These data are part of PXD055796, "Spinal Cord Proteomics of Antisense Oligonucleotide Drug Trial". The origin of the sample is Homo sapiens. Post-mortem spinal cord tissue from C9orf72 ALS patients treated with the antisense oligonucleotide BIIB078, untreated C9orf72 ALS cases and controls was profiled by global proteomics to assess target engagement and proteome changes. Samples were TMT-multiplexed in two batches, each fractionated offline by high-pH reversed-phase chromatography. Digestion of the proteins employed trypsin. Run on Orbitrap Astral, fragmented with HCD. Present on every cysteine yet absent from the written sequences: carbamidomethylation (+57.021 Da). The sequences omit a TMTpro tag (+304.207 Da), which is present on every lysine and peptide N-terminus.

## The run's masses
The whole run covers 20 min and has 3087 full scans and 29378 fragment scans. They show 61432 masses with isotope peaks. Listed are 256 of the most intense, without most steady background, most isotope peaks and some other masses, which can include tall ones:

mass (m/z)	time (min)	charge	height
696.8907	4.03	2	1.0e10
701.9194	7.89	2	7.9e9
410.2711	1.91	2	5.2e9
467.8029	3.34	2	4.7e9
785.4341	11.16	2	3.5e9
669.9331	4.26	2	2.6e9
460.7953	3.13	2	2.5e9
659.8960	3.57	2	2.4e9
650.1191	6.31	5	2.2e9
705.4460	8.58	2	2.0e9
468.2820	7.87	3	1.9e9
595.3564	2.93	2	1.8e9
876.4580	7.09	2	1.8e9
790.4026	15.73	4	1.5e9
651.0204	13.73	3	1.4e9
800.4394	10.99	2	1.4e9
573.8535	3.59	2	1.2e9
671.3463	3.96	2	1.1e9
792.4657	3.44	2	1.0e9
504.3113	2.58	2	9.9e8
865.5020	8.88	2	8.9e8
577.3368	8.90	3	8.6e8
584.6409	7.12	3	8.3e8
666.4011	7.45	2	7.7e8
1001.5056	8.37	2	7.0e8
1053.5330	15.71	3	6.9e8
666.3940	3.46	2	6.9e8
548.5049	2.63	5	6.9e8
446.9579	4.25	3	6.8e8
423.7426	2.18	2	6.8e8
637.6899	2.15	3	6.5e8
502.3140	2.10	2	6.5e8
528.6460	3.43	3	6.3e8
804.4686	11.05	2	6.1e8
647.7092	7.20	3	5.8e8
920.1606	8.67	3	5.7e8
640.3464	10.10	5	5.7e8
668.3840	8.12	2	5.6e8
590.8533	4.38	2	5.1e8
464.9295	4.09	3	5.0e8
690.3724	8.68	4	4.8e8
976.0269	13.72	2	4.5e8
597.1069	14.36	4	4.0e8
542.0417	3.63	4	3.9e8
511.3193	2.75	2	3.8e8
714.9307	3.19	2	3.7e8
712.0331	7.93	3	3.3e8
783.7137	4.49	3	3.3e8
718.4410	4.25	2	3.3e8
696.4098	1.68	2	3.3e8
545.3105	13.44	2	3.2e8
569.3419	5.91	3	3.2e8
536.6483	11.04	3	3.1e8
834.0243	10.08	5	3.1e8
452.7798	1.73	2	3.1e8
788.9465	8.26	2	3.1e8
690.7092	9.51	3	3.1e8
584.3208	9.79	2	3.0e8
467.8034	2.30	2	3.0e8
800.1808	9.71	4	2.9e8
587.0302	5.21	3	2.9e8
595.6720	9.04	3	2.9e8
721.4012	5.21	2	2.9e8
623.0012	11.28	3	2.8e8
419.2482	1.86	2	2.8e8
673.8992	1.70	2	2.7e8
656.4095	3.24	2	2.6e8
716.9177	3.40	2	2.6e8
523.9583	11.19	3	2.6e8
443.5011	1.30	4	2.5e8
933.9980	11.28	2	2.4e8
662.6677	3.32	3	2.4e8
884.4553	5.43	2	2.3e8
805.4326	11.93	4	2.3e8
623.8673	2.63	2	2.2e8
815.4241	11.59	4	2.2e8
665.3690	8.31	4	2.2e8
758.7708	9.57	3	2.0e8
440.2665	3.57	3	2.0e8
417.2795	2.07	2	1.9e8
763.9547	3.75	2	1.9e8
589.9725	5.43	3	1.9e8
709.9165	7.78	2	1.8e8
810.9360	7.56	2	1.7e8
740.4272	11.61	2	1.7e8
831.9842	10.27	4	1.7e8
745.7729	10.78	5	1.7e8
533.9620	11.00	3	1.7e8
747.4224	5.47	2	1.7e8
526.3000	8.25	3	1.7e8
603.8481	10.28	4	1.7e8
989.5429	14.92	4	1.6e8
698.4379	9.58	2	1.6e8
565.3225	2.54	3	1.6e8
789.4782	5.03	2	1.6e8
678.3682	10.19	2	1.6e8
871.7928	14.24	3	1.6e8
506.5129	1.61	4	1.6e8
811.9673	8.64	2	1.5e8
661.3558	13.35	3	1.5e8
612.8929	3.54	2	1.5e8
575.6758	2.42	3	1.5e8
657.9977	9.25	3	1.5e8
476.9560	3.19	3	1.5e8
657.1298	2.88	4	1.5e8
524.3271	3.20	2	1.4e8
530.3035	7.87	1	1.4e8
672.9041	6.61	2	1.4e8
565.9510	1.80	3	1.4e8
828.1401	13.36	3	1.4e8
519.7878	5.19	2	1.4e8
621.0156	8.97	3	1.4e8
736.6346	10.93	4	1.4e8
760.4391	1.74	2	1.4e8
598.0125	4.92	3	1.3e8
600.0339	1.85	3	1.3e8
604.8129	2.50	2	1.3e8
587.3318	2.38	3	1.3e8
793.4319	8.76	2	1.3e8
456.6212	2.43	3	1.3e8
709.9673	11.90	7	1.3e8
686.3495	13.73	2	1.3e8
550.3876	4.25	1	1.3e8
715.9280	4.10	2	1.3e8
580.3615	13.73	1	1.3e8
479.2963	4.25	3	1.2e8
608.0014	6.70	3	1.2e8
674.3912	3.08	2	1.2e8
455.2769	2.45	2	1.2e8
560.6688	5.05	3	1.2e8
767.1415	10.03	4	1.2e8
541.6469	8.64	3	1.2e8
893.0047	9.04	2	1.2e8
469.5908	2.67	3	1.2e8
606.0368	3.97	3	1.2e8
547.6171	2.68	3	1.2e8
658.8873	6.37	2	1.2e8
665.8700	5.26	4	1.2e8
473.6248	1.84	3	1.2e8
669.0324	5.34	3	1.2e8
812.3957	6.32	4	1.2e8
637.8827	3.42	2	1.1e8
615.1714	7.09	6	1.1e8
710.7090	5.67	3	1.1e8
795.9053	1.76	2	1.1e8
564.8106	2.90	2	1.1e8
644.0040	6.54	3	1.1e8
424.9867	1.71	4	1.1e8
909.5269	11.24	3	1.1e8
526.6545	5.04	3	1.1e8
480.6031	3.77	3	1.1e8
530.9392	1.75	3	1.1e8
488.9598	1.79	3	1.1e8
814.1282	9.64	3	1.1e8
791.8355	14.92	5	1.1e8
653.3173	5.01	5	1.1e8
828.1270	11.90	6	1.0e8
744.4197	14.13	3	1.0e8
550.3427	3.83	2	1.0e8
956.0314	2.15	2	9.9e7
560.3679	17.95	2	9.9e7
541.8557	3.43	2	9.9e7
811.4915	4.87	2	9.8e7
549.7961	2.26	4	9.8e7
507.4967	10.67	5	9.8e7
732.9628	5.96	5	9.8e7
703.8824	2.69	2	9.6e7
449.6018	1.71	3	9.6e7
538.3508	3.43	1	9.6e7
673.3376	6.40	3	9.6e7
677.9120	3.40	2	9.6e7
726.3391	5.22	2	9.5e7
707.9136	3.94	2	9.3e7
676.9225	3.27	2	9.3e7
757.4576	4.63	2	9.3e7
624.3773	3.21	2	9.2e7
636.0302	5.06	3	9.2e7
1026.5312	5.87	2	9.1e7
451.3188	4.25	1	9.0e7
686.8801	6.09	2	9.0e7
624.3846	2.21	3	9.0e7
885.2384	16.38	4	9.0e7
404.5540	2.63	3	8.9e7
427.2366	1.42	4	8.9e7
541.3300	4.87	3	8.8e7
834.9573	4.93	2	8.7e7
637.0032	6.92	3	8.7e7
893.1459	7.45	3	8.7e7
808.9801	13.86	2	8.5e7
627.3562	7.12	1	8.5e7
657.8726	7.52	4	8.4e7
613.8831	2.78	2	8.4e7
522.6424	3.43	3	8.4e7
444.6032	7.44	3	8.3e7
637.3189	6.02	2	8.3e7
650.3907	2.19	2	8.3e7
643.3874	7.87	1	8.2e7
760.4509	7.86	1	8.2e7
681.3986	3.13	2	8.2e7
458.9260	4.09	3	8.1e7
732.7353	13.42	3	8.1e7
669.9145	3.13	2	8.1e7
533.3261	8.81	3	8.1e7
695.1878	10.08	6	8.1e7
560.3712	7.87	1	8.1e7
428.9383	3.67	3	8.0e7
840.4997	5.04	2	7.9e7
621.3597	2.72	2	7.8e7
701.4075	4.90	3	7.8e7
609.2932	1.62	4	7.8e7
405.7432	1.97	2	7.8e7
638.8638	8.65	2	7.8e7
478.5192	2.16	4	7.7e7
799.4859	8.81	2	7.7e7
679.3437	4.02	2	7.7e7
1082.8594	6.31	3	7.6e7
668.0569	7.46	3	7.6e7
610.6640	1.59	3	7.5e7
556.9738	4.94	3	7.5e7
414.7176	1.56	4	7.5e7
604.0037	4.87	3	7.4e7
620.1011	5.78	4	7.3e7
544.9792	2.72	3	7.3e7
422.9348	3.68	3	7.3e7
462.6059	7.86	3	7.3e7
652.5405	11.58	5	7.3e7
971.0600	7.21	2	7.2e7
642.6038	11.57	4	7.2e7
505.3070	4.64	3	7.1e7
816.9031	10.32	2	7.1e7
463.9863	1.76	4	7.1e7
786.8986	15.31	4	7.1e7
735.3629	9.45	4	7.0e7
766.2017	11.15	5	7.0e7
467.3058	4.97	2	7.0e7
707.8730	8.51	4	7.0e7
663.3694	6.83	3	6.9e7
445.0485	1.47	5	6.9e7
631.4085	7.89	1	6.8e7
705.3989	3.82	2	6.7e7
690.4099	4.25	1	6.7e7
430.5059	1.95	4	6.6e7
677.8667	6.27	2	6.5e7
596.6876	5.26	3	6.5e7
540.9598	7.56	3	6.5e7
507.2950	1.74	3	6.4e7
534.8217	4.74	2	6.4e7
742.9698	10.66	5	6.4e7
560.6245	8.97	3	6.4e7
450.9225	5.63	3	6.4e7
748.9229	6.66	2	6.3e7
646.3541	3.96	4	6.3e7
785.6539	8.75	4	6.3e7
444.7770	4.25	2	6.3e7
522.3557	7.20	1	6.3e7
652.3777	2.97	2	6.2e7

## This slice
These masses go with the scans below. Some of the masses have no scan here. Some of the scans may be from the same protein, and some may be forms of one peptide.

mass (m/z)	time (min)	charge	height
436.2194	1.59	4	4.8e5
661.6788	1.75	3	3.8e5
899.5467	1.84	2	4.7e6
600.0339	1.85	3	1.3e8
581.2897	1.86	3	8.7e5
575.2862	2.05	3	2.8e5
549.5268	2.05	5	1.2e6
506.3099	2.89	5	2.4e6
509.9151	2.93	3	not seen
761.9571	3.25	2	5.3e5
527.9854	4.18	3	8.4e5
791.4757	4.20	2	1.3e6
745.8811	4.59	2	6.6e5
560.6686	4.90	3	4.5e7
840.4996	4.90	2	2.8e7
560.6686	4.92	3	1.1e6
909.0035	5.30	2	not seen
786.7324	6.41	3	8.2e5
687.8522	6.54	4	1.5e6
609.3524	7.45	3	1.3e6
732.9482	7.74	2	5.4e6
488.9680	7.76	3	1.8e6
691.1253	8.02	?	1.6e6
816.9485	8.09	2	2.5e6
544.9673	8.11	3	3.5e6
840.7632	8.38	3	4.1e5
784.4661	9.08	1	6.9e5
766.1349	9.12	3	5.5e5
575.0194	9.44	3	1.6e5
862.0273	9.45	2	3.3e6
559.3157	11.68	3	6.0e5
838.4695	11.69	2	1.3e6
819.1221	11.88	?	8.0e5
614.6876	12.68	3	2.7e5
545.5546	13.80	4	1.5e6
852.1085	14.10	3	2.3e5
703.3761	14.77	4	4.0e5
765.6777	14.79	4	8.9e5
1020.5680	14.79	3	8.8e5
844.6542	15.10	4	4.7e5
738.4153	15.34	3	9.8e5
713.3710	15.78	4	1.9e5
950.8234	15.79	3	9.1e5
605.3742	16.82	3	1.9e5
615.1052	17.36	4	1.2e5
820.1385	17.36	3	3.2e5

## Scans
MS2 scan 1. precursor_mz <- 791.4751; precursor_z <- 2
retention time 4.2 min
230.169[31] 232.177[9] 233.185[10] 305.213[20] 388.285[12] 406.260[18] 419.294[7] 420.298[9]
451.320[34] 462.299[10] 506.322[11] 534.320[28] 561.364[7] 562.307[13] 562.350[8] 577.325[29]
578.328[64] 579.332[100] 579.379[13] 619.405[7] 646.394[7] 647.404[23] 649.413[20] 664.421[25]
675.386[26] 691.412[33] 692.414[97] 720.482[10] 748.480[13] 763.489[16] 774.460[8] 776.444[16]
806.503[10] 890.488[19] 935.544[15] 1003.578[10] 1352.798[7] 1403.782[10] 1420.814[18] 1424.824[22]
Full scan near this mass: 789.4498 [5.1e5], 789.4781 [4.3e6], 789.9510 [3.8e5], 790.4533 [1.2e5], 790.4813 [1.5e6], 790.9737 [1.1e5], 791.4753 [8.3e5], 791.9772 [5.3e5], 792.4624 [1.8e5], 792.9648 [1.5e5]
Peptide: TQLENIQK (0.99)
Marked peaks:
- 305.213: tag ion
- 406.260: b1
- 451.320: y1
- 506.322: a2
- 534.320: b2
- 561.364: y2-H2O
- 562.350: y2-NH3
- 579.379: y2
- 619.405: a3
- 647.404: b3
- 776.444: b4
- 806.503: y4
- 890.488: b5
- 935.544: y5
- 1003.578: b6

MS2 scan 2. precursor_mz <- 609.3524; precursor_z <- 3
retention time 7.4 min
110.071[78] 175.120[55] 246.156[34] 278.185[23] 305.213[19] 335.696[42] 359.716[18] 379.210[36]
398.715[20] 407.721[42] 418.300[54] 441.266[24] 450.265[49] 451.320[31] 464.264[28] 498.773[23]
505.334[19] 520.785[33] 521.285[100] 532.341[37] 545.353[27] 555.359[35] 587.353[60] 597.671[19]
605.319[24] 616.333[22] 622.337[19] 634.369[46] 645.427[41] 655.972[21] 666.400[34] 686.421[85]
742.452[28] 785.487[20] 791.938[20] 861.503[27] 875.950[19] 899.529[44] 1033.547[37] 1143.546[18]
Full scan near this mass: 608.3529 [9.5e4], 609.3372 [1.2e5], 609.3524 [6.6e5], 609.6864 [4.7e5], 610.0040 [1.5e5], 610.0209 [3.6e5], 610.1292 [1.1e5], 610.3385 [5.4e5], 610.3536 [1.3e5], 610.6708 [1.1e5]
Peptide: no reliable match

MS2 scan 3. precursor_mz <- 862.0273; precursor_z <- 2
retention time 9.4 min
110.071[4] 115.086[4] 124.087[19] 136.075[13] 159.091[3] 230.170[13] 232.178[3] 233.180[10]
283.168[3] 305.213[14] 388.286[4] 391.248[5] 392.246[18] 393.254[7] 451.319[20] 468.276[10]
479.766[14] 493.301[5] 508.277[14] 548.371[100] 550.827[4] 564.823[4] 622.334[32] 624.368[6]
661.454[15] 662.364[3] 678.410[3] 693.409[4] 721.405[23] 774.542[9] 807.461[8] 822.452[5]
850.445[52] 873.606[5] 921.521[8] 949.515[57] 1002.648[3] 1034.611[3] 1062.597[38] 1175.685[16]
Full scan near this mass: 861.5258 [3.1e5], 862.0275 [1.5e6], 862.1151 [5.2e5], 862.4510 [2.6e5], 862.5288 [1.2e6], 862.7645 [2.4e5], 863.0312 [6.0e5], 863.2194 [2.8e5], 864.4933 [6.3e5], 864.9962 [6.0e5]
Peptide: STEVEVLLPK (0.99)
Marked peaks:
- 305.213: tag ion
- 392.246: b1
- 451.319: y1
- 548.371: y2
- 622.334: b3
- 661.454: y3
- 693.409: a4
- 721.405: b4
- 774.542: y4
- 822.452: a5
- 850.445: b5
- 873.606: y5
- 921.521: a6
- 949.515: b6
- 1002.648: y6
- 1062.597: b7
- 1175.685: b8

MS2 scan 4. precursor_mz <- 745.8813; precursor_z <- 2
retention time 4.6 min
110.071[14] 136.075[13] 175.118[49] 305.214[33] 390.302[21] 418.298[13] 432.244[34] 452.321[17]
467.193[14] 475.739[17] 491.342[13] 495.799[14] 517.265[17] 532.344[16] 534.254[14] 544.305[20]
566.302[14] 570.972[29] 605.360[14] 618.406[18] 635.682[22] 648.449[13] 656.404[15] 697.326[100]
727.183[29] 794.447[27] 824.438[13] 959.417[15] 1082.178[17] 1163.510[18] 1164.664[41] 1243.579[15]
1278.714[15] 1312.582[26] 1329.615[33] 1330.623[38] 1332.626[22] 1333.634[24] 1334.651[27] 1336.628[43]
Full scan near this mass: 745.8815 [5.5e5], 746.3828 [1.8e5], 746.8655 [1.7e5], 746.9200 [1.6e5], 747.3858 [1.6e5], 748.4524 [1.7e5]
Peptide: INFDSNSAYR (0.90)
Marked peaks:
- 136.075: Imm-Y
- 175.118: y1
- 305.214: tag ion
- 390.302: a1
- 418.298: b1
- 532.344: b2
- 697.326: y6
- 794.447: b4
- 959.417: y8

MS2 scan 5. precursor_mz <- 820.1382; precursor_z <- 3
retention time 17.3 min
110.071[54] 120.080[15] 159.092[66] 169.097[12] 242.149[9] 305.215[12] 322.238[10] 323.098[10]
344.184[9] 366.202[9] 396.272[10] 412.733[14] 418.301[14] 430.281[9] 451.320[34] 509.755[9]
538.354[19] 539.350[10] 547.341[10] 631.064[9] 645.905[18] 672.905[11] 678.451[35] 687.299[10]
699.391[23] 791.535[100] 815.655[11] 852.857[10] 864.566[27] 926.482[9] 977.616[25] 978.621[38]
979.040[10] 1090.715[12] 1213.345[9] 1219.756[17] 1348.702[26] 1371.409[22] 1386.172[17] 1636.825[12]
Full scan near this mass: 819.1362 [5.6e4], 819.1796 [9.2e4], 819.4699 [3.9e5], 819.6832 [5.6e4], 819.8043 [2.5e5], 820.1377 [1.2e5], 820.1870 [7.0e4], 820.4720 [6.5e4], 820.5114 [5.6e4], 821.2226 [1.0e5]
Peptide: LFLLWLQALQNNCSK with an M+2 precursor (0.98)
Marked peaks:
- 120.080: Imm-F
- 159.092: Imm-W
- 242.149: int. LQ
- 305.215: tag ion
- 418.301: b1
- 451.320: y1
- 538.354: y2
- 678.451: b3
- 791.535: b4
- 926.482: y5
- 977.616: b5
- 978.621: b5 13C
- 1090.715: b6
- 1348.702: y9-H2O

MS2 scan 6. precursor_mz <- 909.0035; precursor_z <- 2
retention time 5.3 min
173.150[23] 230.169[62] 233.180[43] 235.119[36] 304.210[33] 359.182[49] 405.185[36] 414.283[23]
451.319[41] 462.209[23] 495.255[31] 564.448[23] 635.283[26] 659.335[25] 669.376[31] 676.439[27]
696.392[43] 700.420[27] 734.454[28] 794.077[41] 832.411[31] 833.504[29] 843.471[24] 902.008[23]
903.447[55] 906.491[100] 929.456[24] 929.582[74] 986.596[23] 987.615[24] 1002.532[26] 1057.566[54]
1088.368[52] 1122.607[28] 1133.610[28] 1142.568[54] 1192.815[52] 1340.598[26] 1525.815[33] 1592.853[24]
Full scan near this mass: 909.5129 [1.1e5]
Peptide: no peptide assigned

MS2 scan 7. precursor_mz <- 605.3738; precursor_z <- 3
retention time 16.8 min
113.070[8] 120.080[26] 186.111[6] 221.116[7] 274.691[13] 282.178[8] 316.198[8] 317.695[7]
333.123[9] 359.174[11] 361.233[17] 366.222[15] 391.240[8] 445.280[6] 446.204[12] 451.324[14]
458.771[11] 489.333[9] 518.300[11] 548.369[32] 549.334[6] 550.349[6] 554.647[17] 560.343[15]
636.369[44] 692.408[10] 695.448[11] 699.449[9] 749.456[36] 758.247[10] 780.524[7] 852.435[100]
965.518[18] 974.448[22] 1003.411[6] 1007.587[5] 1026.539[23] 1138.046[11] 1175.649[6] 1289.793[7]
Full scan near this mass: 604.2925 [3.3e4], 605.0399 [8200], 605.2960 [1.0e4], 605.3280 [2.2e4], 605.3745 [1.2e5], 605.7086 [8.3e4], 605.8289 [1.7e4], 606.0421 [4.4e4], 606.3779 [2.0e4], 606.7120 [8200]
Peptide: LMSIVSALFPK (0.99)
Marked peaks:
- 120.080: Imm-F
- 274.691: y2^2+
- 451.324: y1
- 548.369: y2
- 549.334: b2
- 636.369: b3
- 695.448: y3
- 749.456: b4

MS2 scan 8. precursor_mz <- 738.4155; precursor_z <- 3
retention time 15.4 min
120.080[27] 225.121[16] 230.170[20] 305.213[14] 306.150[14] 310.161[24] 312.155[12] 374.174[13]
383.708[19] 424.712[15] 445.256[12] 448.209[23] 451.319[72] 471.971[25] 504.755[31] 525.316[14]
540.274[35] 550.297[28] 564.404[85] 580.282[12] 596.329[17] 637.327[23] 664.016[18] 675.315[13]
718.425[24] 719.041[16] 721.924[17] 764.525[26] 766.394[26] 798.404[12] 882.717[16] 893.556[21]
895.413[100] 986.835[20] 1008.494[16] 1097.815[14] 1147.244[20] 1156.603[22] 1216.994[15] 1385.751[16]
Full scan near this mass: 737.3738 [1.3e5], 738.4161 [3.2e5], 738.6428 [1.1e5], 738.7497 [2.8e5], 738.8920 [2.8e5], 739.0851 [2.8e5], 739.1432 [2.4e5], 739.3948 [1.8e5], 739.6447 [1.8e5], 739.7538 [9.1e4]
Peptide: NMSEELAQLESILK (0.99)
Marked peaks:
- 305.213: tag ion
- 451.319: y1
- 550.297: b2
- 564.404: y2
- 637.327: b3
- 764.525: y4
- 893.556: y5
- 895.413: b5
- 1008.494: b6

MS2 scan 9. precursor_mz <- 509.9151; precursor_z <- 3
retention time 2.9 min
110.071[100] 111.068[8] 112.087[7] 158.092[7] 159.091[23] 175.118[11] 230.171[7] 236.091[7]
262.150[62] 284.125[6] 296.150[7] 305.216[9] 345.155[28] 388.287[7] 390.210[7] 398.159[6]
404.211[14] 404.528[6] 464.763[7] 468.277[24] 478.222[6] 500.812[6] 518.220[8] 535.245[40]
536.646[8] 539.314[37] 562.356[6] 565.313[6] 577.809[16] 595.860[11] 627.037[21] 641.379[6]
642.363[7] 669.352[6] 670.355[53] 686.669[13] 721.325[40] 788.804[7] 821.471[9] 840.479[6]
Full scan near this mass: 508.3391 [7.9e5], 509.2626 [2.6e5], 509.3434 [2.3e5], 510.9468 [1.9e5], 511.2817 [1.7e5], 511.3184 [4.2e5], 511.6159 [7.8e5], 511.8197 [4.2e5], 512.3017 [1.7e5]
Peptide: YAMHWGTDSR (0.99)
Marked peaks:
- 110.071: Imm-H
- 112.087: Imm-R-NH3
- 158.092: y1-NH3
- 159.091: Imm-W
- 175.118: y1
- 262.150: y2
- 305.216: tag ion
- 345.155: int. WGT
- 404.211: b4^2+
- 468.277: b1
- 478.222: y4
- 518.220: y5-NH3
- 535.245: y5
- 539.314: b2
- 642.363: a3
- 670.355: b3
- 721.325: y6

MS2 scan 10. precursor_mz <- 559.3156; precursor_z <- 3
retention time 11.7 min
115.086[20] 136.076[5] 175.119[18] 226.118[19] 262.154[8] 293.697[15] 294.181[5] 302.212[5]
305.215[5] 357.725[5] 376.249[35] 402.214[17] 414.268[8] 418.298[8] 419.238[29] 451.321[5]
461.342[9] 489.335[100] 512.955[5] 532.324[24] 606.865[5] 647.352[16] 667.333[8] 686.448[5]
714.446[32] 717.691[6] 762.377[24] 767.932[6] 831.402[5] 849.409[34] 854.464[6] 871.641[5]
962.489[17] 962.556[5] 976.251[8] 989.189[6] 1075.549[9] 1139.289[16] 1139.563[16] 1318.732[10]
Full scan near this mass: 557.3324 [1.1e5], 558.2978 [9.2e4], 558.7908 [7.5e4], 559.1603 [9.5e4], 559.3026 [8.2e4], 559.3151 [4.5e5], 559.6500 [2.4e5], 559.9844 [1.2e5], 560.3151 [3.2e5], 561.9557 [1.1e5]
Peptide: ALPQLSDDIPFR (0.99)
Marked peaks:
- 175.119: y1
- 226.118: int. PQ
- 305.215: tag ion
- 376.249: b1
- 402.214: y3-NH3
- 419.238: y3
- 461.342: a2
- 489.335: b2
- 532.324: y4
- 647.352: y5
- 686.448: a4
- 714.446: b4
- 762.377: y6
- 831.402: y7-H2O
- 849.409: y7
- 962.489: y8

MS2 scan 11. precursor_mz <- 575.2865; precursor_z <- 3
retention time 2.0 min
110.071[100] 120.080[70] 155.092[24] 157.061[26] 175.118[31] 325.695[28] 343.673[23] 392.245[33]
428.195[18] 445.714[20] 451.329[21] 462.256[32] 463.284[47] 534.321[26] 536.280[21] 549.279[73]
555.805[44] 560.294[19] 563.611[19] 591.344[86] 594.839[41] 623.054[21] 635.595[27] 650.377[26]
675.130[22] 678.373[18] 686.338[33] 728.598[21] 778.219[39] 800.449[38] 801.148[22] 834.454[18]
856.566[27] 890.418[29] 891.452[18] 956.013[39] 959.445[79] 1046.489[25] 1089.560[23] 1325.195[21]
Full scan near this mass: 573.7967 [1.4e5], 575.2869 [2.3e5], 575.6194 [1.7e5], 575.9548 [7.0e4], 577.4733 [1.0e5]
Peptide: SAAGSSS[Dehydrated]GFHSWTR (0.85); alternatively SAAGSS[Dehydrated]SGFHSWTR (0.05)
These differ only in where the modification sits.
Marked peaks (first sequence):
- 110.071: Imm-H
- 120.080: Imm-F
- 157.061: int. SS[Dehydrated]
- 175.118: y1
- 343.673: y5^2+
- 392.245: b1
- 445.714: y7^2+
- 463.284: b2
- 534.321: b3
- 549.279: y4
- 591.344: b4
- 650.377: a5
- 678.373: b5
- 686.338: y5
- 890.418: y7
- 891.452: b8
- 959.445: y8
- 1046.489: y9

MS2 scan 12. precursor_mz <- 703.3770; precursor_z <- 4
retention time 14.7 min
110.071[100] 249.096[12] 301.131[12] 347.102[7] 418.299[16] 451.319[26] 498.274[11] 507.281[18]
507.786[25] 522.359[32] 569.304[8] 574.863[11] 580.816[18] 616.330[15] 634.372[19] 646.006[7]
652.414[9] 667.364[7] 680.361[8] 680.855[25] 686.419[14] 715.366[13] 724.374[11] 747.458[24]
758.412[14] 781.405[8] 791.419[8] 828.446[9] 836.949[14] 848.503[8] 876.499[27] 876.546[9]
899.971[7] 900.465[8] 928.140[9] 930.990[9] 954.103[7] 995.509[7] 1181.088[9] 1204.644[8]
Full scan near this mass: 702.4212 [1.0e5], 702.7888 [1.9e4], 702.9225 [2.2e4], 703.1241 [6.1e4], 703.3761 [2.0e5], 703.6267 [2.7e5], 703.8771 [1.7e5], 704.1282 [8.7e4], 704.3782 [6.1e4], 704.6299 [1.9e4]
Peptide: ITDLEHFAESLIADEHYAK (0.99)
Marked peaks:
- 110.071: Imm-H
- 301.131: int. HY
- 418.299: b1
- 451.319: y1
- 498.274: b6-H2O^2+
- 507.281: b6^2+
- 522.359: y2
- 569.304: y7^2+
- 580.816: b7^2+
- 616.330: b8^2+
- 634.372: b3
- 680.855: b9^2+
- 715.366: b10-H2O^2+
- 724.374: b10^2+
- 747.458: b4
- 781.405: y11-H2O^2+
- 828.446: b12-H2O^2+
- 848.503: a5
- 876.499: b5

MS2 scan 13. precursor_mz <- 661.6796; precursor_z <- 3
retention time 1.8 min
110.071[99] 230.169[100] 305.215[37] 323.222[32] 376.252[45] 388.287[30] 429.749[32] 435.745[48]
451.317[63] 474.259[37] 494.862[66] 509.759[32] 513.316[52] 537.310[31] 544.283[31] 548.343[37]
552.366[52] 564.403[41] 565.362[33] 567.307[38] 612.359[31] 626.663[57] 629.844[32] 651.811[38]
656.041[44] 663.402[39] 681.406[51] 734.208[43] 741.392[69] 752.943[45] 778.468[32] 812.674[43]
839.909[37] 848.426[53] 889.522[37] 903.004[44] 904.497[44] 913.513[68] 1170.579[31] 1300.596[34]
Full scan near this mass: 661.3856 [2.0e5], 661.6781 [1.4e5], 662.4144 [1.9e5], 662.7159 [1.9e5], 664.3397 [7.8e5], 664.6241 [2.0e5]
Peptide: FTMGHSAHEETK (0.90)
Marked peaks:
- 110.071: Imm-H
- 305.215: tag ion
- 451.317: y1
- 474.259: y5^2+
- 509.759: b7-H2O^2+
- 544.283: y7-H2O^2+
- 552.366: y2
- 651.811: b9^2+
- 663.402: y3-H2O
- 681.406: y3
- 741.392: b4

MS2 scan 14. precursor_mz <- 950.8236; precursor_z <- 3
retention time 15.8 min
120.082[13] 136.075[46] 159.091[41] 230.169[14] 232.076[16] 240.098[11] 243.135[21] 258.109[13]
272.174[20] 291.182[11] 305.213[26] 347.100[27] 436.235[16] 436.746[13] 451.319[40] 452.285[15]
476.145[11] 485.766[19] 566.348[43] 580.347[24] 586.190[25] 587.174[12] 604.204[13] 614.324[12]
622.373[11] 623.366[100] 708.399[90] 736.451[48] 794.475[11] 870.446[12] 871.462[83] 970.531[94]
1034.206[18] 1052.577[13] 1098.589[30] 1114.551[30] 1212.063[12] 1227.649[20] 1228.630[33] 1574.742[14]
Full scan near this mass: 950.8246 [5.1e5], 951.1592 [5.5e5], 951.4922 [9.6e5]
Peptide: FQQYVQECADILEWIGDK (0.99)
Marked peaks:
- 120.082: Imm-F
- 136.075: Imm-Y
- 159.091: Imm-W
- 232.076: int. CA
- 240.098: int. QE-H2O
- 243.135: int. LE
- 258.109: int. QE
- 305.213: tag ion
- 347.100: int. CAD
- 451.319: y1
- 452.285: b1
- 476.145: int. ECAD
- 566.348: y2
- 580.347: b2
- 623.366: y3
- 708.399: b3
- 736.451: y4
- 871.462: b4
- 970.531: b5
- 1098.589: b6

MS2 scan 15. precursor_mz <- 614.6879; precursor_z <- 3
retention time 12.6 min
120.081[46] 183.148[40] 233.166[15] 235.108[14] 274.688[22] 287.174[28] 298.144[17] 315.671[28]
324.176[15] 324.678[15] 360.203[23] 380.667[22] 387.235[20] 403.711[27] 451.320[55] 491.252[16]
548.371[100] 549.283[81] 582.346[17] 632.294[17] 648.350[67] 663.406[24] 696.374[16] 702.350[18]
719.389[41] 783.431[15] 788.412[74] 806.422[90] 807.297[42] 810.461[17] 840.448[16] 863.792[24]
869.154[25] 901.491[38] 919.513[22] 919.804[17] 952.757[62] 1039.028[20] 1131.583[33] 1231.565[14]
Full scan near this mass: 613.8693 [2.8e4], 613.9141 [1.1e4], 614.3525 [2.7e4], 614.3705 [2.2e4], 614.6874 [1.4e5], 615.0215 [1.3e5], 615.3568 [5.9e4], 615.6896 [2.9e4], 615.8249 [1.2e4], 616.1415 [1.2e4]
Peptide: DEVASLLFDPK (0.99)
Marked peaks:
- 120.081: Imm-F
- 274.688: y2^2+
- 451.320: y1
- 548.371: y2
- 549.283: b2
- 648.350: b3
- 663.406: y3
- 719.389: b4
- 788.412: b5-H2O
- 806.422: b5
- 810.461: y4
- 901.491: b6-H2O
- 919.513: b6

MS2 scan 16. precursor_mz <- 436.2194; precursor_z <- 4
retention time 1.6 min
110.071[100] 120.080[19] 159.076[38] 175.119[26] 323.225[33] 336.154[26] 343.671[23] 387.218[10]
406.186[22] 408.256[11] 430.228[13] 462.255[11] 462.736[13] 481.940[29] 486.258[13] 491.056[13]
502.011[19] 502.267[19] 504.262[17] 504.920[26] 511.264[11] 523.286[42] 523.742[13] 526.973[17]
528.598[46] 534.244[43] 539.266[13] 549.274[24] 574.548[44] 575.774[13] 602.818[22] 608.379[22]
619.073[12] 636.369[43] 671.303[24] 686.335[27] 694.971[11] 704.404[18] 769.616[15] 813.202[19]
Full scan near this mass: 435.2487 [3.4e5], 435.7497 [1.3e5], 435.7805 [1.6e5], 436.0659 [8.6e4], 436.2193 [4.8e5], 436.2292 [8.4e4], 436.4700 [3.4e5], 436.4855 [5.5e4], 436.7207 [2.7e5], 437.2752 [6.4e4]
Against scan 11, this peptide measures about 18.01 Da heavier. The peaks in common include that scan's y1, y4, y5 and y5^2+.
Peptide: SAAGSSSGFHSWTR (0.90)
Marked peaks:
- 110.071: Imm-H
- 120.080: Imm-F
- 175.119: y1
- 343.671: y5^2+
- 523.742: y9-H2O^2+
- 549.274: y4
- 686.335: y5

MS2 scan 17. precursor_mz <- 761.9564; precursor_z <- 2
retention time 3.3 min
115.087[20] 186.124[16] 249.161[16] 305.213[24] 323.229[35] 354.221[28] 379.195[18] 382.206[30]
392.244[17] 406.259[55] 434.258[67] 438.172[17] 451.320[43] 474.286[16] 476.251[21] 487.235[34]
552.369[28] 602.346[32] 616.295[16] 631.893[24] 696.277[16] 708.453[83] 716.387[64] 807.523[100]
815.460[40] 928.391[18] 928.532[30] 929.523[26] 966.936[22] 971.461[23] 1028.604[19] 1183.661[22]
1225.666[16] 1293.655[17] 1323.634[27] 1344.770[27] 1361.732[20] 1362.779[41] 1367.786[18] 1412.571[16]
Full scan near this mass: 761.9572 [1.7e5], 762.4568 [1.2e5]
Peptide: EPANVGVTK (0.99)
Marked peaks:
- 305.213: tag ion
- 382.206: int. PANV
- 406.259: a1
- 434.258: b1
- 451.320: y1
- 552.369: y2
- 602.346: b3
- 708.453: y4
- 716.387: b4
- 807.523: y5
- 815.460: b5

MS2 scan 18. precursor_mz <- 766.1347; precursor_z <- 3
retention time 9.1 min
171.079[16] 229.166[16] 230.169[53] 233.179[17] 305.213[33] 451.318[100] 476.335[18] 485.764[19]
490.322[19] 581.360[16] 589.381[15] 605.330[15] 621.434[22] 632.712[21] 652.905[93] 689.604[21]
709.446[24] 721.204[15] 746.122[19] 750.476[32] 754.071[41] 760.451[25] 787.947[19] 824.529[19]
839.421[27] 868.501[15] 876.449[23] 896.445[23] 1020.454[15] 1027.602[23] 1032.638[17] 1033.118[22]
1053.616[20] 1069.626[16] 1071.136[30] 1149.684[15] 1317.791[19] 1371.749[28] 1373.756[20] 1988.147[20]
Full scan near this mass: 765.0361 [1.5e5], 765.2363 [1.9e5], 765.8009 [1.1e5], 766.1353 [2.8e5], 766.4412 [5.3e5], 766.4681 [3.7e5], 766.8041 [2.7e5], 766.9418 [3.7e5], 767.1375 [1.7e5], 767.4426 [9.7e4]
Peptide: IKEPIDIEEGIK (0.99)
Marked peaks:
- 305.213: tag ion
- 451.318: y1
- 490.322: b3^2+
- 621.434: y3
- 652.905: b6^2+
- 709.446: b7^2+
- 750.476: y4
- 760.451: precursor-NH3^3+

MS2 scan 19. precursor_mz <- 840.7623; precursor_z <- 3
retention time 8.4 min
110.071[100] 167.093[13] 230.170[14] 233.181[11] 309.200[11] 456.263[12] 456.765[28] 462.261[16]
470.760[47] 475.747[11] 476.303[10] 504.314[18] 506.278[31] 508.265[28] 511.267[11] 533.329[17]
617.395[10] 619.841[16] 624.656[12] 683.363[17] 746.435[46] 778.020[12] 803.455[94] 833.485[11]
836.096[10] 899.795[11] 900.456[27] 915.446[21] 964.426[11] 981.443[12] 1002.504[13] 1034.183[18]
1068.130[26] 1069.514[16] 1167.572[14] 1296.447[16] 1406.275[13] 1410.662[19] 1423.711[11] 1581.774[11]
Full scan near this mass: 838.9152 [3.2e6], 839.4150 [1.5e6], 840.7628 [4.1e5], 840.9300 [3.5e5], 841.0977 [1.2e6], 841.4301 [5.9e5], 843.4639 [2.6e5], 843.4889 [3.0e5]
Peptide: AQLEGHAVQSTLQSEEWFR (0.99)
Marked peaks:
- 110.071: Imm-H
- 470.760: b6^2+
- 504.314: b2
- 506.278: b7^2+
- 508.265: y3
- 617.395: b3
- 619.841: b9^2+
- 746.435: b4
- 803.455: b5
- 981.443: y7
- 1410.662: y11

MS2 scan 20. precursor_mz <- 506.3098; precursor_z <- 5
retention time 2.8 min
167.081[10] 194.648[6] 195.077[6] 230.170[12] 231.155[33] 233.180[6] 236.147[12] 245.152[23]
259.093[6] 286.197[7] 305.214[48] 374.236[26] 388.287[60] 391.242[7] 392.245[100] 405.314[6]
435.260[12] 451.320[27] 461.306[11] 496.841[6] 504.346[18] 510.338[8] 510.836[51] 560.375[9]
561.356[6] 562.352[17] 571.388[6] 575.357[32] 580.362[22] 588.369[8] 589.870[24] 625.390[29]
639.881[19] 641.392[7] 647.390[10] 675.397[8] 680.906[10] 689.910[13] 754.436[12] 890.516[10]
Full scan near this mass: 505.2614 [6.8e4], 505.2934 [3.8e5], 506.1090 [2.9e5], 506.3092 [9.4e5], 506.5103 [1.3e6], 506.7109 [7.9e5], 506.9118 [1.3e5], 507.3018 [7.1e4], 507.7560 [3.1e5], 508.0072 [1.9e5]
Peptide: SPVKEEAKS[Dehydrated]PEK (0.50); alternatively SPVKEEAKSPE[Dehydrated]K (0.35)
These differ only in where the modification sits.
Marked peaks (first sequence):
- 167.081: int. S[Dehydrated]P
- 259.093: int. EE
- 305.214: tag ion
- 392.245: b1
- 451.320: y1
- 461.306: a2
- 504.346: int. AK
- 510.836: b4^2+
- 560.375: a3
- 562.352: y2-H2O
- 575.357: b5^2+
- 580.362: y2
- 588.369: b3
- 589.870: y5^2+
- 625.390: y6^2+
- 639.881: b6^2+
- 647.390: y9^3+
- 675.397: b7^2+
- 680.906: y7-H2O^2+
- 689.910: y7^2+
- 754.436: y8^2+

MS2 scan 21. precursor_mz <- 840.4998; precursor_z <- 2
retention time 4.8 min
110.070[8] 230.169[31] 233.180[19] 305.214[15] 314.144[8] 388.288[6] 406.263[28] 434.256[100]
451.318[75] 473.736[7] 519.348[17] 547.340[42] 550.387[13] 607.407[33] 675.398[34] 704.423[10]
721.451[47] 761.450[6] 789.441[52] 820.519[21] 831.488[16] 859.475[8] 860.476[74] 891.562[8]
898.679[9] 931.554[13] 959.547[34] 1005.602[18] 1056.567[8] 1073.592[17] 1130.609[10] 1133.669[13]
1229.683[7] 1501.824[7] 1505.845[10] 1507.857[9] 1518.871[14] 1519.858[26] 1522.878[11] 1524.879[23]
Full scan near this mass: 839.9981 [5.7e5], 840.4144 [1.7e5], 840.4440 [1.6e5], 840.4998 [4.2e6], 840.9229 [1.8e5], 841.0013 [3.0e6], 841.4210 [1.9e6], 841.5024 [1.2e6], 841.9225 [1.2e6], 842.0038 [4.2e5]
Peptide: EIQNAVNGVK (0.99)
Marked peaks:
- 305.214: tag ion
- 314.144: int. QNA
- 406.263: a1
- 434.256: b1
- 451.318: y1
- 519.348: a2
- 547.340: b2
- 550.387: y2
- 607.407: y3
- 675.398: b3
- 704.423: y4-NH3
- 721.451: y4
- 761.450: a4
- 789.441: b4
- 820.519: y5
- 831.488: precursor-H2O^2+
- 860.476: b5
- 891.562: y6
- 931.554: a6
- 959.547: b6
- 1005.602: y7
- 1056.567: b7-NH3
- 1073.592: b7
- 1130.609: b8
- 1229.683: b9

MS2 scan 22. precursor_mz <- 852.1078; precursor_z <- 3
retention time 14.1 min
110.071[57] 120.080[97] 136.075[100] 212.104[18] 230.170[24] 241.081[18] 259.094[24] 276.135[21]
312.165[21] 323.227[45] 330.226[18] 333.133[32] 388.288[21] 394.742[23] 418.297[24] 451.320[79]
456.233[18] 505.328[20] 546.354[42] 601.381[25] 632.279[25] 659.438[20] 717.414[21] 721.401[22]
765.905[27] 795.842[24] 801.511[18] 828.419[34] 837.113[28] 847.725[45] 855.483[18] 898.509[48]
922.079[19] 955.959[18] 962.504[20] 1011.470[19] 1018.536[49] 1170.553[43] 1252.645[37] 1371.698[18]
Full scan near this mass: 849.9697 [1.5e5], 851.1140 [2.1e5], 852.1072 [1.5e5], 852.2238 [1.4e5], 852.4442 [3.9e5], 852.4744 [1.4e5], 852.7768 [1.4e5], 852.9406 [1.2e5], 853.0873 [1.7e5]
Peptide: LQLEDDYAFQEFNWK (0.99)
Marked peaks:
- 120.080: Imm-F
- 136.075: Imm-Y
- 418.297: b1
- 451.320: y1
- 546.354: b2
- 659.438: b3
- 898.509: y4
- 1018.536: b6
- 1252.645: b8

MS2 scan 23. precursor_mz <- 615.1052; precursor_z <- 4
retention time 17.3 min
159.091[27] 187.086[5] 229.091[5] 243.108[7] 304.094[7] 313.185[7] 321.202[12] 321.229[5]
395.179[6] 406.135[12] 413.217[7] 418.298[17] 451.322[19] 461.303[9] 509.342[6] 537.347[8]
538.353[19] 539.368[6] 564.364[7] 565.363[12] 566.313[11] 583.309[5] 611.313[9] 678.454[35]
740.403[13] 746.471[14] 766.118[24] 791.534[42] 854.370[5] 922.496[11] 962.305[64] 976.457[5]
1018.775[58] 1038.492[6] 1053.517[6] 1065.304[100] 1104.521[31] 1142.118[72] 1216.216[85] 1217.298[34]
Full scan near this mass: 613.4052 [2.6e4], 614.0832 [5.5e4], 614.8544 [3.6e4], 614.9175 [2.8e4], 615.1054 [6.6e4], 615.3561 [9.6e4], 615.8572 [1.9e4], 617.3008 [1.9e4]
Peptide: LFLLWLQALQNNCSK with an M+1 precursor (0.98)
Marked peaks:
- 159.091: Imm-W
- 313.185: int. LQA
- 418.298: b1
- 451.322: y1
- 538.353: y2
- 565.363: b2
- 611.313: y8-NH3^2+
- 678.454: b3
- 740.403: y10^2+
- 791.534: b4

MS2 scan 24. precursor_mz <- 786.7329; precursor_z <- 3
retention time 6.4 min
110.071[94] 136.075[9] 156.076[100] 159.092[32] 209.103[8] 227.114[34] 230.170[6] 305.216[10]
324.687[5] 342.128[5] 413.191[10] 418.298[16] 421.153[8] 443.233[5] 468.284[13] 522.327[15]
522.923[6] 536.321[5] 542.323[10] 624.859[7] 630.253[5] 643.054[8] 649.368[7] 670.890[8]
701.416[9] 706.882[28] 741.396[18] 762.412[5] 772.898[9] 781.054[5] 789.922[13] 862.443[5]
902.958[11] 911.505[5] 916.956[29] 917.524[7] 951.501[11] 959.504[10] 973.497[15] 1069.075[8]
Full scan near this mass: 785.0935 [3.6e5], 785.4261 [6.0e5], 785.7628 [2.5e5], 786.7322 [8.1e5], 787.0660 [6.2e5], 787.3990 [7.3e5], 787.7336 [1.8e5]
Peptide: YGNKPEDCPYLWAH (0.99)
Marked peaks:
- 110.071: Imm-H
- 136.075: Imm-Y
- 156.076: y1
- 159.092: Imm-W
- 209.103: y2-H2O
- 227.114: y2
- 342.128: int. PED
- 413.191: y3
- 421.153: int. CPY
- 536.321: b4^2+
- 649.368: b6^2+
- 706.882: b7^2+
- 781.054: precursor-NH3^3+
- 916.956: b10^2+
- 973.497: b11^2+

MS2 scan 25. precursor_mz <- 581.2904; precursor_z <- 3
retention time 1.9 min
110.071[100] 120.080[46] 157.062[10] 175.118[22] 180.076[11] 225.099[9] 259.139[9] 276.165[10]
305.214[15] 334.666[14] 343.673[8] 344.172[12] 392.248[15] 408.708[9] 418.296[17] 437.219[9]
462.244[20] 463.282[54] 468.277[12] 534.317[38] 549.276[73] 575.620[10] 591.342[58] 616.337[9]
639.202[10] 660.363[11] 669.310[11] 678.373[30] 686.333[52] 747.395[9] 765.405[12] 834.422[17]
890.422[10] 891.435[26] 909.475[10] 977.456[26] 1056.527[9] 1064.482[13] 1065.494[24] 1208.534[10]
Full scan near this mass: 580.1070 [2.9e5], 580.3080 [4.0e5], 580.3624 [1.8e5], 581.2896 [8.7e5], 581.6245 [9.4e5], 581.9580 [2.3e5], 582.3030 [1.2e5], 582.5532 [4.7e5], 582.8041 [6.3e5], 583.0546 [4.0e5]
The same neutral mass as scan 16, at another charge and at about the same time. The peaks in common include that scan's y1, y4, y5 and y5^2+.
Peptide: SAAGSSSGFHSWTR (0.99)
Marked peaks:
- 110.071: Imm-H
- 120.080: Imm-F
- 175.118: y1
- 225.099: int. HS
- 259.139: y2-NH3
- 276.165: y2
- 305.214: tag ion
- 334.666: y5-H2O^2+
- 343.673: y5^2+
- 392.248: b1
- 462.244: y3
- 463.282: b2
- 534.317: b3
- 549.276: y4
- 575.620: precursor-NH3^3+
- 591.342: b4
- 660.363: b5-H2O
- 669.310: y5-NH3
- 678.373: b5
- 686.333: y5
- 747.395: b6-H2O
- 765.405: b6
- 834.422: b7-H2O
- 890.422: y7
- 891.435: b8-H2O
- 977.456: y8
- 1056.527: b9
- 1064.482: y9
- 1208.534: y11

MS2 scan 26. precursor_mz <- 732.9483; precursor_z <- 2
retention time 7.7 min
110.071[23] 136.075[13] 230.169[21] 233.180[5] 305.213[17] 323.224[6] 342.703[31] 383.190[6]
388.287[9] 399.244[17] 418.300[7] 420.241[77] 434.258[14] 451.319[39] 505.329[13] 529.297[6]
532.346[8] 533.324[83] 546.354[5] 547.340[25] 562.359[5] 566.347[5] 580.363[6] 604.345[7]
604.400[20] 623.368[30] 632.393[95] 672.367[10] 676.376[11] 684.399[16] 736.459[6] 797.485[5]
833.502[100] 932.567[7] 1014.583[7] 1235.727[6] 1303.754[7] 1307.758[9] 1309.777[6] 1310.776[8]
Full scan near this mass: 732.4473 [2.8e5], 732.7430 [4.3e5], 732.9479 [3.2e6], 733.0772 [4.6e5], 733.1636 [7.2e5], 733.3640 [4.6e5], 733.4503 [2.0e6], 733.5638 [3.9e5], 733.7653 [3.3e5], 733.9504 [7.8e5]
Peptide: DLVPLGDK (0.99)
Marked peaks:
- 305.213: tag ion
- 383.190: int. PLGD
- 420.241: b1
- 451.319: y1
- 505.329: a2
- 533.324: b2
- 566.347: y2
- 604.400: a3
- 623.368: y3
- 632.393: b3
- 736.459: y4
- 833.502: y5
- 932.567: y6
- 1014.583: b7

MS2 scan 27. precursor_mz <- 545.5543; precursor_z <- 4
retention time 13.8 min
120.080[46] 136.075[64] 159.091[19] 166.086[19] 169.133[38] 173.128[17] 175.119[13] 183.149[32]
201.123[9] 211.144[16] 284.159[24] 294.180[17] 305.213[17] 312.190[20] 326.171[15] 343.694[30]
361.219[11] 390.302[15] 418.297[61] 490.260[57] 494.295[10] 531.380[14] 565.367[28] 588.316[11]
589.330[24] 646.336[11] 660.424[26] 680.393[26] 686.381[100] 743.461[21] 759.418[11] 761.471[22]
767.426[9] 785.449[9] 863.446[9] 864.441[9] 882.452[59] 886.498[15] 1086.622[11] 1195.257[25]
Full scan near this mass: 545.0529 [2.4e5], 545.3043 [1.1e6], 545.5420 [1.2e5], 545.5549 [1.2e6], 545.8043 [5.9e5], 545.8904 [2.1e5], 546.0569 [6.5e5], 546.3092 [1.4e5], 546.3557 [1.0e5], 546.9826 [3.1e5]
Peptide: LFDSDPITVTVPVEVSR with an M+1 precursor (0.99)
Marked peaks:
- 120.080: Imm-F
- 173.128: int. TV-CO
- 175.119: y1
- 183.149: int. PI-CO
- 201.123: int. TV
- 211.144: int. PI
- 294.180: int. PIT-H2O
- 305.213: tag ion
- 312.190: int. PIT
- 326.171: int. DPI
- 343.694: y6^2+
- 361.219: y3
- 390.302: a1
- 418.297: b1
- 490.260: y4
- 565.367: b2
- 589.330: y5
- 680.393: b3
- 686.381: y6
- 767.426: b4
- 785.449: y7
- 864.441: b5-H2O
- 882.452: b5
- 886.498: y8
- 1086.622: y10

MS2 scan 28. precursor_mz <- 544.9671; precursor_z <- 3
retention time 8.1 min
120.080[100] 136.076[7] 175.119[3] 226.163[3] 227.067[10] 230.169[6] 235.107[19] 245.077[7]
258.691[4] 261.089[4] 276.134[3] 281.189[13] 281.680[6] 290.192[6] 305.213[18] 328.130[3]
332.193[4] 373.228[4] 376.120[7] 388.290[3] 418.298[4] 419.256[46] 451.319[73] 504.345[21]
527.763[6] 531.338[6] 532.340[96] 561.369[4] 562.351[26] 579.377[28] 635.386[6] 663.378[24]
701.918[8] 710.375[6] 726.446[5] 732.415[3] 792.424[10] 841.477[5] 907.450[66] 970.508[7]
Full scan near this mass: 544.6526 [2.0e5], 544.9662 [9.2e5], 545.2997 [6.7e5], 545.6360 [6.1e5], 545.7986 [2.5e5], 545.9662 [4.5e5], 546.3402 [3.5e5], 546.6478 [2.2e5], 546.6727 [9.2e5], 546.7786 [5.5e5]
Peptide: NLMEDFQK (0.99)
Marked peaks:
- 120.080: Imm-F
- 226.163: y1^2+
- 227.067: int. ED-H2O
- 245.077: int. ED
- 261.089: int. ME
- 276.134: int. FQ
- 281.680: y2-NH3^2+
- 290.192: y2^2+
- 305.213: tag ion
- 419.256: b1
- 451.319: y1
- 504.345: a2
- 532.340: b2
- 561.369: y2-H2O
- 562.351: y2-NH3
- 579.377: y2
- 635.386: a3
- 663.378: b3
- 726.446: y3
- 792.424: b4
- 841.477: y4
- 907.450: b5
- 970.508: y5

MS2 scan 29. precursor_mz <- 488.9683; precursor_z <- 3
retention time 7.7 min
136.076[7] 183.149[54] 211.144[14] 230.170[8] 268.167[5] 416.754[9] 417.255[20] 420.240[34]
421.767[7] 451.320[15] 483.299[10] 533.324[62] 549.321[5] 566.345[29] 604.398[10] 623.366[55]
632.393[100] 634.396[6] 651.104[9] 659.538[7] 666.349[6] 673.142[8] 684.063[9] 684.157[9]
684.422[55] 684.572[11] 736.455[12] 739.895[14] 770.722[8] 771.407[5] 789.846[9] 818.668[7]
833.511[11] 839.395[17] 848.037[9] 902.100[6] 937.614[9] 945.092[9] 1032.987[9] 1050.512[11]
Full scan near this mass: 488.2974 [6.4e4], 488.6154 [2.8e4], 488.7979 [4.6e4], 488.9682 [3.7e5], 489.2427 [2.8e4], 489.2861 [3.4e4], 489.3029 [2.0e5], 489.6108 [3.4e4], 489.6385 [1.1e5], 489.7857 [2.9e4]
The same neutral mass as scan 26, at another charge and at about the same time. Shared peaks include scan 26's b1, b2, b3, y1, y2, y3, y4 and y5.
Peptide: DLVPLGDK (0.99)
Marked peaks:
- 183.149: int. PL-CO
- 211.144: int. PL
- 268.167: int. PLG
- 417.255: y5^2+
- 420.240: b1
- 451.320: y1
- 533.324: b2
- 549.321: y2-NH3
- 566.345: y2
- 604.398: a3
- 623.366: y3
- 632.393: b3
- 736.455: y4
- 833.511: y5

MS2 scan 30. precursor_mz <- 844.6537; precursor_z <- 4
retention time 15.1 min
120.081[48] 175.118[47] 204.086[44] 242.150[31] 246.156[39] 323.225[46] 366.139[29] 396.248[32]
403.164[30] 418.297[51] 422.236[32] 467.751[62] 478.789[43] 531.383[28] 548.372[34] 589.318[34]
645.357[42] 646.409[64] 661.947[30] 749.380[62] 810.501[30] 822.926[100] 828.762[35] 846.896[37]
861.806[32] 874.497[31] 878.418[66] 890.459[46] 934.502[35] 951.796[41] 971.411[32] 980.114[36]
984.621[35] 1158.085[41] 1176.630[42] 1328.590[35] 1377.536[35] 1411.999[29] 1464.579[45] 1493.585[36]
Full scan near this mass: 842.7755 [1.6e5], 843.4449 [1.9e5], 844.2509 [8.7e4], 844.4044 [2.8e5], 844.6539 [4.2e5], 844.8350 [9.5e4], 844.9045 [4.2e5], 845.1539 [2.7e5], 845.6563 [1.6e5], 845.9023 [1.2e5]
Peptide: ILDQCLELQMFQGNCDQVESWMVAR with an M+1 precursor (0.90)
Marked peaks:
- 120.081: Imm-F
- 175.118: y1
- 246.156: y2
- 403.164: int. CLE
- 418.297: b1
- 531.383: b2
- 646.409: b3
- 749.380: y6
- 878.418: y7
- 934.502: b5
- 1176.630: b7

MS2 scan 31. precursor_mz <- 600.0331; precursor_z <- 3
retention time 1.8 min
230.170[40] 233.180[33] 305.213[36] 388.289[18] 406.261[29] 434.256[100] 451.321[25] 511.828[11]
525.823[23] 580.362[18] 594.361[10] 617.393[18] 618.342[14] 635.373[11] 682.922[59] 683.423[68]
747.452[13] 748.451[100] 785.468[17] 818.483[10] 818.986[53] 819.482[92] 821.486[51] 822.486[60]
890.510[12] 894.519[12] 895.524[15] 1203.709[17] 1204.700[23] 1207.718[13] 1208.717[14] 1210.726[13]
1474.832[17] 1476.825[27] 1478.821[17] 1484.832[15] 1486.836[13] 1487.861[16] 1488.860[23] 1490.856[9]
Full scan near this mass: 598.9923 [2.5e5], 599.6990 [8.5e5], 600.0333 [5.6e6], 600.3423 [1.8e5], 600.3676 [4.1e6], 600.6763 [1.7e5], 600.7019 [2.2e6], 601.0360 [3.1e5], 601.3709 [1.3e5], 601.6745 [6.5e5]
Peptide: EPSKPAEK (0.99)
Marked peaks:
- 305.213: tag ion
- 406.261: a1
- 434.256: b1
- 451.321: y1
- 525.823: b4^2+
- 580.362: y2
- 594.361: precursor-NH3^3+
- 617.393: int. PSK
- 618.342: b3
- 682.922: y7^2+
- 683.423: y7^2+ 13C
- 748.451: y4

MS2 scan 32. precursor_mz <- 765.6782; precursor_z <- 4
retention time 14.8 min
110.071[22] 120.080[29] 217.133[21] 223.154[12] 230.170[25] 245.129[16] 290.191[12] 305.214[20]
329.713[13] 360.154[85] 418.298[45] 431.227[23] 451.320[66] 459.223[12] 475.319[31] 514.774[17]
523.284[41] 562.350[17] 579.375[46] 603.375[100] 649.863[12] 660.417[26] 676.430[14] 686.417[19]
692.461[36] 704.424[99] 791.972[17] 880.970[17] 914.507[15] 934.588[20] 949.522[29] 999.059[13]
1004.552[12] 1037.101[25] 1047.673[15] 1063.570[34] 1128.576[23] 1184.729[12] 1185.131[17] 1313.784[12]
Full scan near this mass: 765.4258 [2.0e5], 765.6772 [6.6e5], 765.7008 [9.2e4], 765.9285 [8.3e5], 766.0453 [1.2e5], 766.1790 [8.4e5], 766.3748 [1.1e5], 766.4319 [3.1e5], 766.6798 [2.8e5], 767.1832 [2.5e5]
Peptide: LGQTPFDVADEGLVEHLELLQK (0.99)
Marked peaks:
- 110.071: Imm-H
- 120.080: Imm-F
- 217.133: int. PF-CO
- 245.129: int. PF
- 290.191: y2^2+
- 305.214: tag ion
- 360.154: int. PFD
- 418.298: b1
- 451.320: y1
- 459.223: int. PFDV
- 475.319: b2
- 562.350: y2-NH3
- 579.375: y2
- 603.375: b3
- 676.430: a4
- 686.417: b4-H2O
- 692.461: y3
- 704.424: b4
- 791.972: y11^2+
- 934.588: y5
- 949.522: y14^2+
- 999.059: y15^2+
- 1047.673: y6
- 1063.570: b7
- 1184.729: y7
- 1313.784: y8

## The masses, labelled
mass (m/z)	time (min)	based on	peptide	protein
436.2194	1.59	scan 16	SAAGSSSGFHSWTR	NEFH
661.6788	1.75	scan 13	FTMGHSAHEETK	SPTA1
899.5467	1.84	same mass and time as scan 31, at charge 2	EPSKPAEK	NEFH
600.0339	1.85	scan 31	EPSKPAEK	NEFH
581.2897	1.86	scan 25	SAAGSSSGFHSWTR	NEFH
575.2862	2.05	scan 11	SAAGSSS[Dehydrated]GFHSWTR (site uncertain)	NEFH
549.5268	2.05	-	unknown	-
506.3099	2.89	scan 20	SPVKEEAKS[Dehydrated]PEK (site uncertain)	NEFH
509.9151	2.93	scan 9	YAMHWGTDSR	GNB1 (or a close relative)
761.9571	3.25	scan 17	EPANVGVTK	TPPP3
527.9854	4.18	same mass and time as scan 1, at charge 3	TQLENIQK	SPTA1
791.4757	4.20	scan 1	TQLENIQK	SPTA1
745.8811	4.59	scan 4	INFDSNSAYR	SUCLA2
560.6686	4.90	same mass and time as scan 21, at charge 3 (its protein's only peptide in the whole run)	EIQNAVNGVK	CLU (rests on one peptide)
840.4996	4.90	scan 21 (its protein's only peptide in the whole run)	EIQNAVNGVK	CLU (rests on one peptide)
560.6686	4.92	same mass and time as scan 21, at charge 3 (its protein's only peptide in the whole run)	EIQNAVNGVK	CLU (rests on one peptide)
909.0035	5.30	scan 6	unknown	-
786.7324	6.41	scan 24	YGNKPEDCPYLWAH	AGL
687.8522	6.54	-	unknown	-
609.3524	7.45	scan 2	unknown	-
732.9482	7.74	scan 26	DLVPLGDK	SPTA1
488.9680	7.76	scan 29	DLVPLGDK	SPTA1
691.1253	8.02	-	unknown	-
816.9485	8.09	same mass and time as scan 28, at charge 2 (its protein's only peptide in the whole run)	NLMEDFQK	VPS45 (rests on one peptide)
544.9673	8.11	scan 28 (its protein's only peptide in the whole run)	NLMEDFQK	VPS45 (rests on one peptide)
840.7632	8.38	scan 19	AQLEGHAVQSTLQSEEWFR	NEFH
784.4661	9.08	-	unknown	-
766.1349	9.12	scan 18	IKEPIDIEEGIK	SUCLA2
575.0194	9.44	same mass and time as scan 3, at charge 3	STEVEVLLPK	SERPINB9
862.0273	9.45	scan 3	STEVEVLLPK	SERPINB9
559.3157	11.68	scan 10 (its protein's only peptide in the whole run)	ALPQLSDDIPFR	ERLEC1 (rests on one peptide)
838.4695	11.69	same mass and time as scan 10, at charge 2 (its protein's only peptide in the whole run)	ALPQLSDDIPFR	ERLEC1 (rests on one peptide)
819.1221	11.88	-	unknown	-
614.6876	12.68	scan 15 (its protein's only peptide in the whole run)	DEVASLLFDPK	HEATR1 (rests on one peptide)
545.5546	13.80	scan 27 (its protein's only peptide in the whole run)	LFDSDPITVTVPVEVSR with an M+1 precursor	CLU (rests on one peptide)
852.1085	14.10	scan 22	LQLEDDYAFQEFNWK	SPTA1
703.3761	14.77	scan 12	ITDLEHFAESLIADEHYAK	SPTA1
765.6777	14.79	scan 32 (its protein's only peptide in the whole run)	LGQTPFDVADEGLVEHLELLQK	PPP1R12B (rests on one peptide)
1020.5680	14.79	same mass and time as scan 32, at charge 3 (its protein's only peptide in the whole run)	LGQTPFDVADEGLVEHLELLQK	PPP1R12B (rests on one peptide)
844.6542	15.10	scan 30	ILDQCLELQMFQGNCDQVESWMVAR with an M+1 precursor	SPTA1
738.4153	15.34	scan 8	NMSEELAQLESILK	FRYL
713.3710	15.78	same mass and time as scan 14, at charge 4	FQQYVQECADILEWIGDK	SPTA1
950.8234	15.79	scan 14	FQQYVQECADILEWIGDK	SPTA1
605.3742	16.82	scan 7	LMSIVSALFPK	FRYL
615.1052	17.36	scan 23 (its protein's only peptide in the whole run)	LFLLWLQALQNNCSK with an M+1 precursor	RALGAPA1 (rests on one peptide)
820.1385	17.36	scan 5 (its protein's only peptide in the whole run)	LFLLWLQALQNNCSK with an M+2 precursor	RALGAPA1 (rests on one peptide)

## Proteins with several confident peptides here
- Scans 1, 12, 13, 14, 22, 26, 29 and 30: 7 peptides of Spectrin alpha chain, erythrocytic 1 (SPTA1, P02549). These scans cover residues 119-130, 160-177, 635-642, 1231-1238, 1390-1414, 1450-1468 and 1922-1936 of its 2419 residues.
- Scans 4 and 18: 2 peptides of Succinate--CoA ligase [ADP-forming] subunit beta, mitochondrial (SUCLA2, Q9P2R7). These scans cover residues 204-215 and 275-284 of its 463 residues.
- Scans 7 and 8: 2 peptides of Protein furry homolog-like (FRYL, O94915). These scans cover residues 382-392 and 2867-2880 of its 3013 residues.
- Scans 11, 16, 19, 20, 25 and 31: 4 peptides of Neurofilament heavy polypeptide (NEFH, P12036). These scans cover residues 39-52, 276-294, 696-707 and 940-947 of its 1020 residues.
- Scans 21 and 27: 2 peptides of Clusterin (CLU, P10909). These scans cover residues 45-54 and 409-425 of its 449 residues.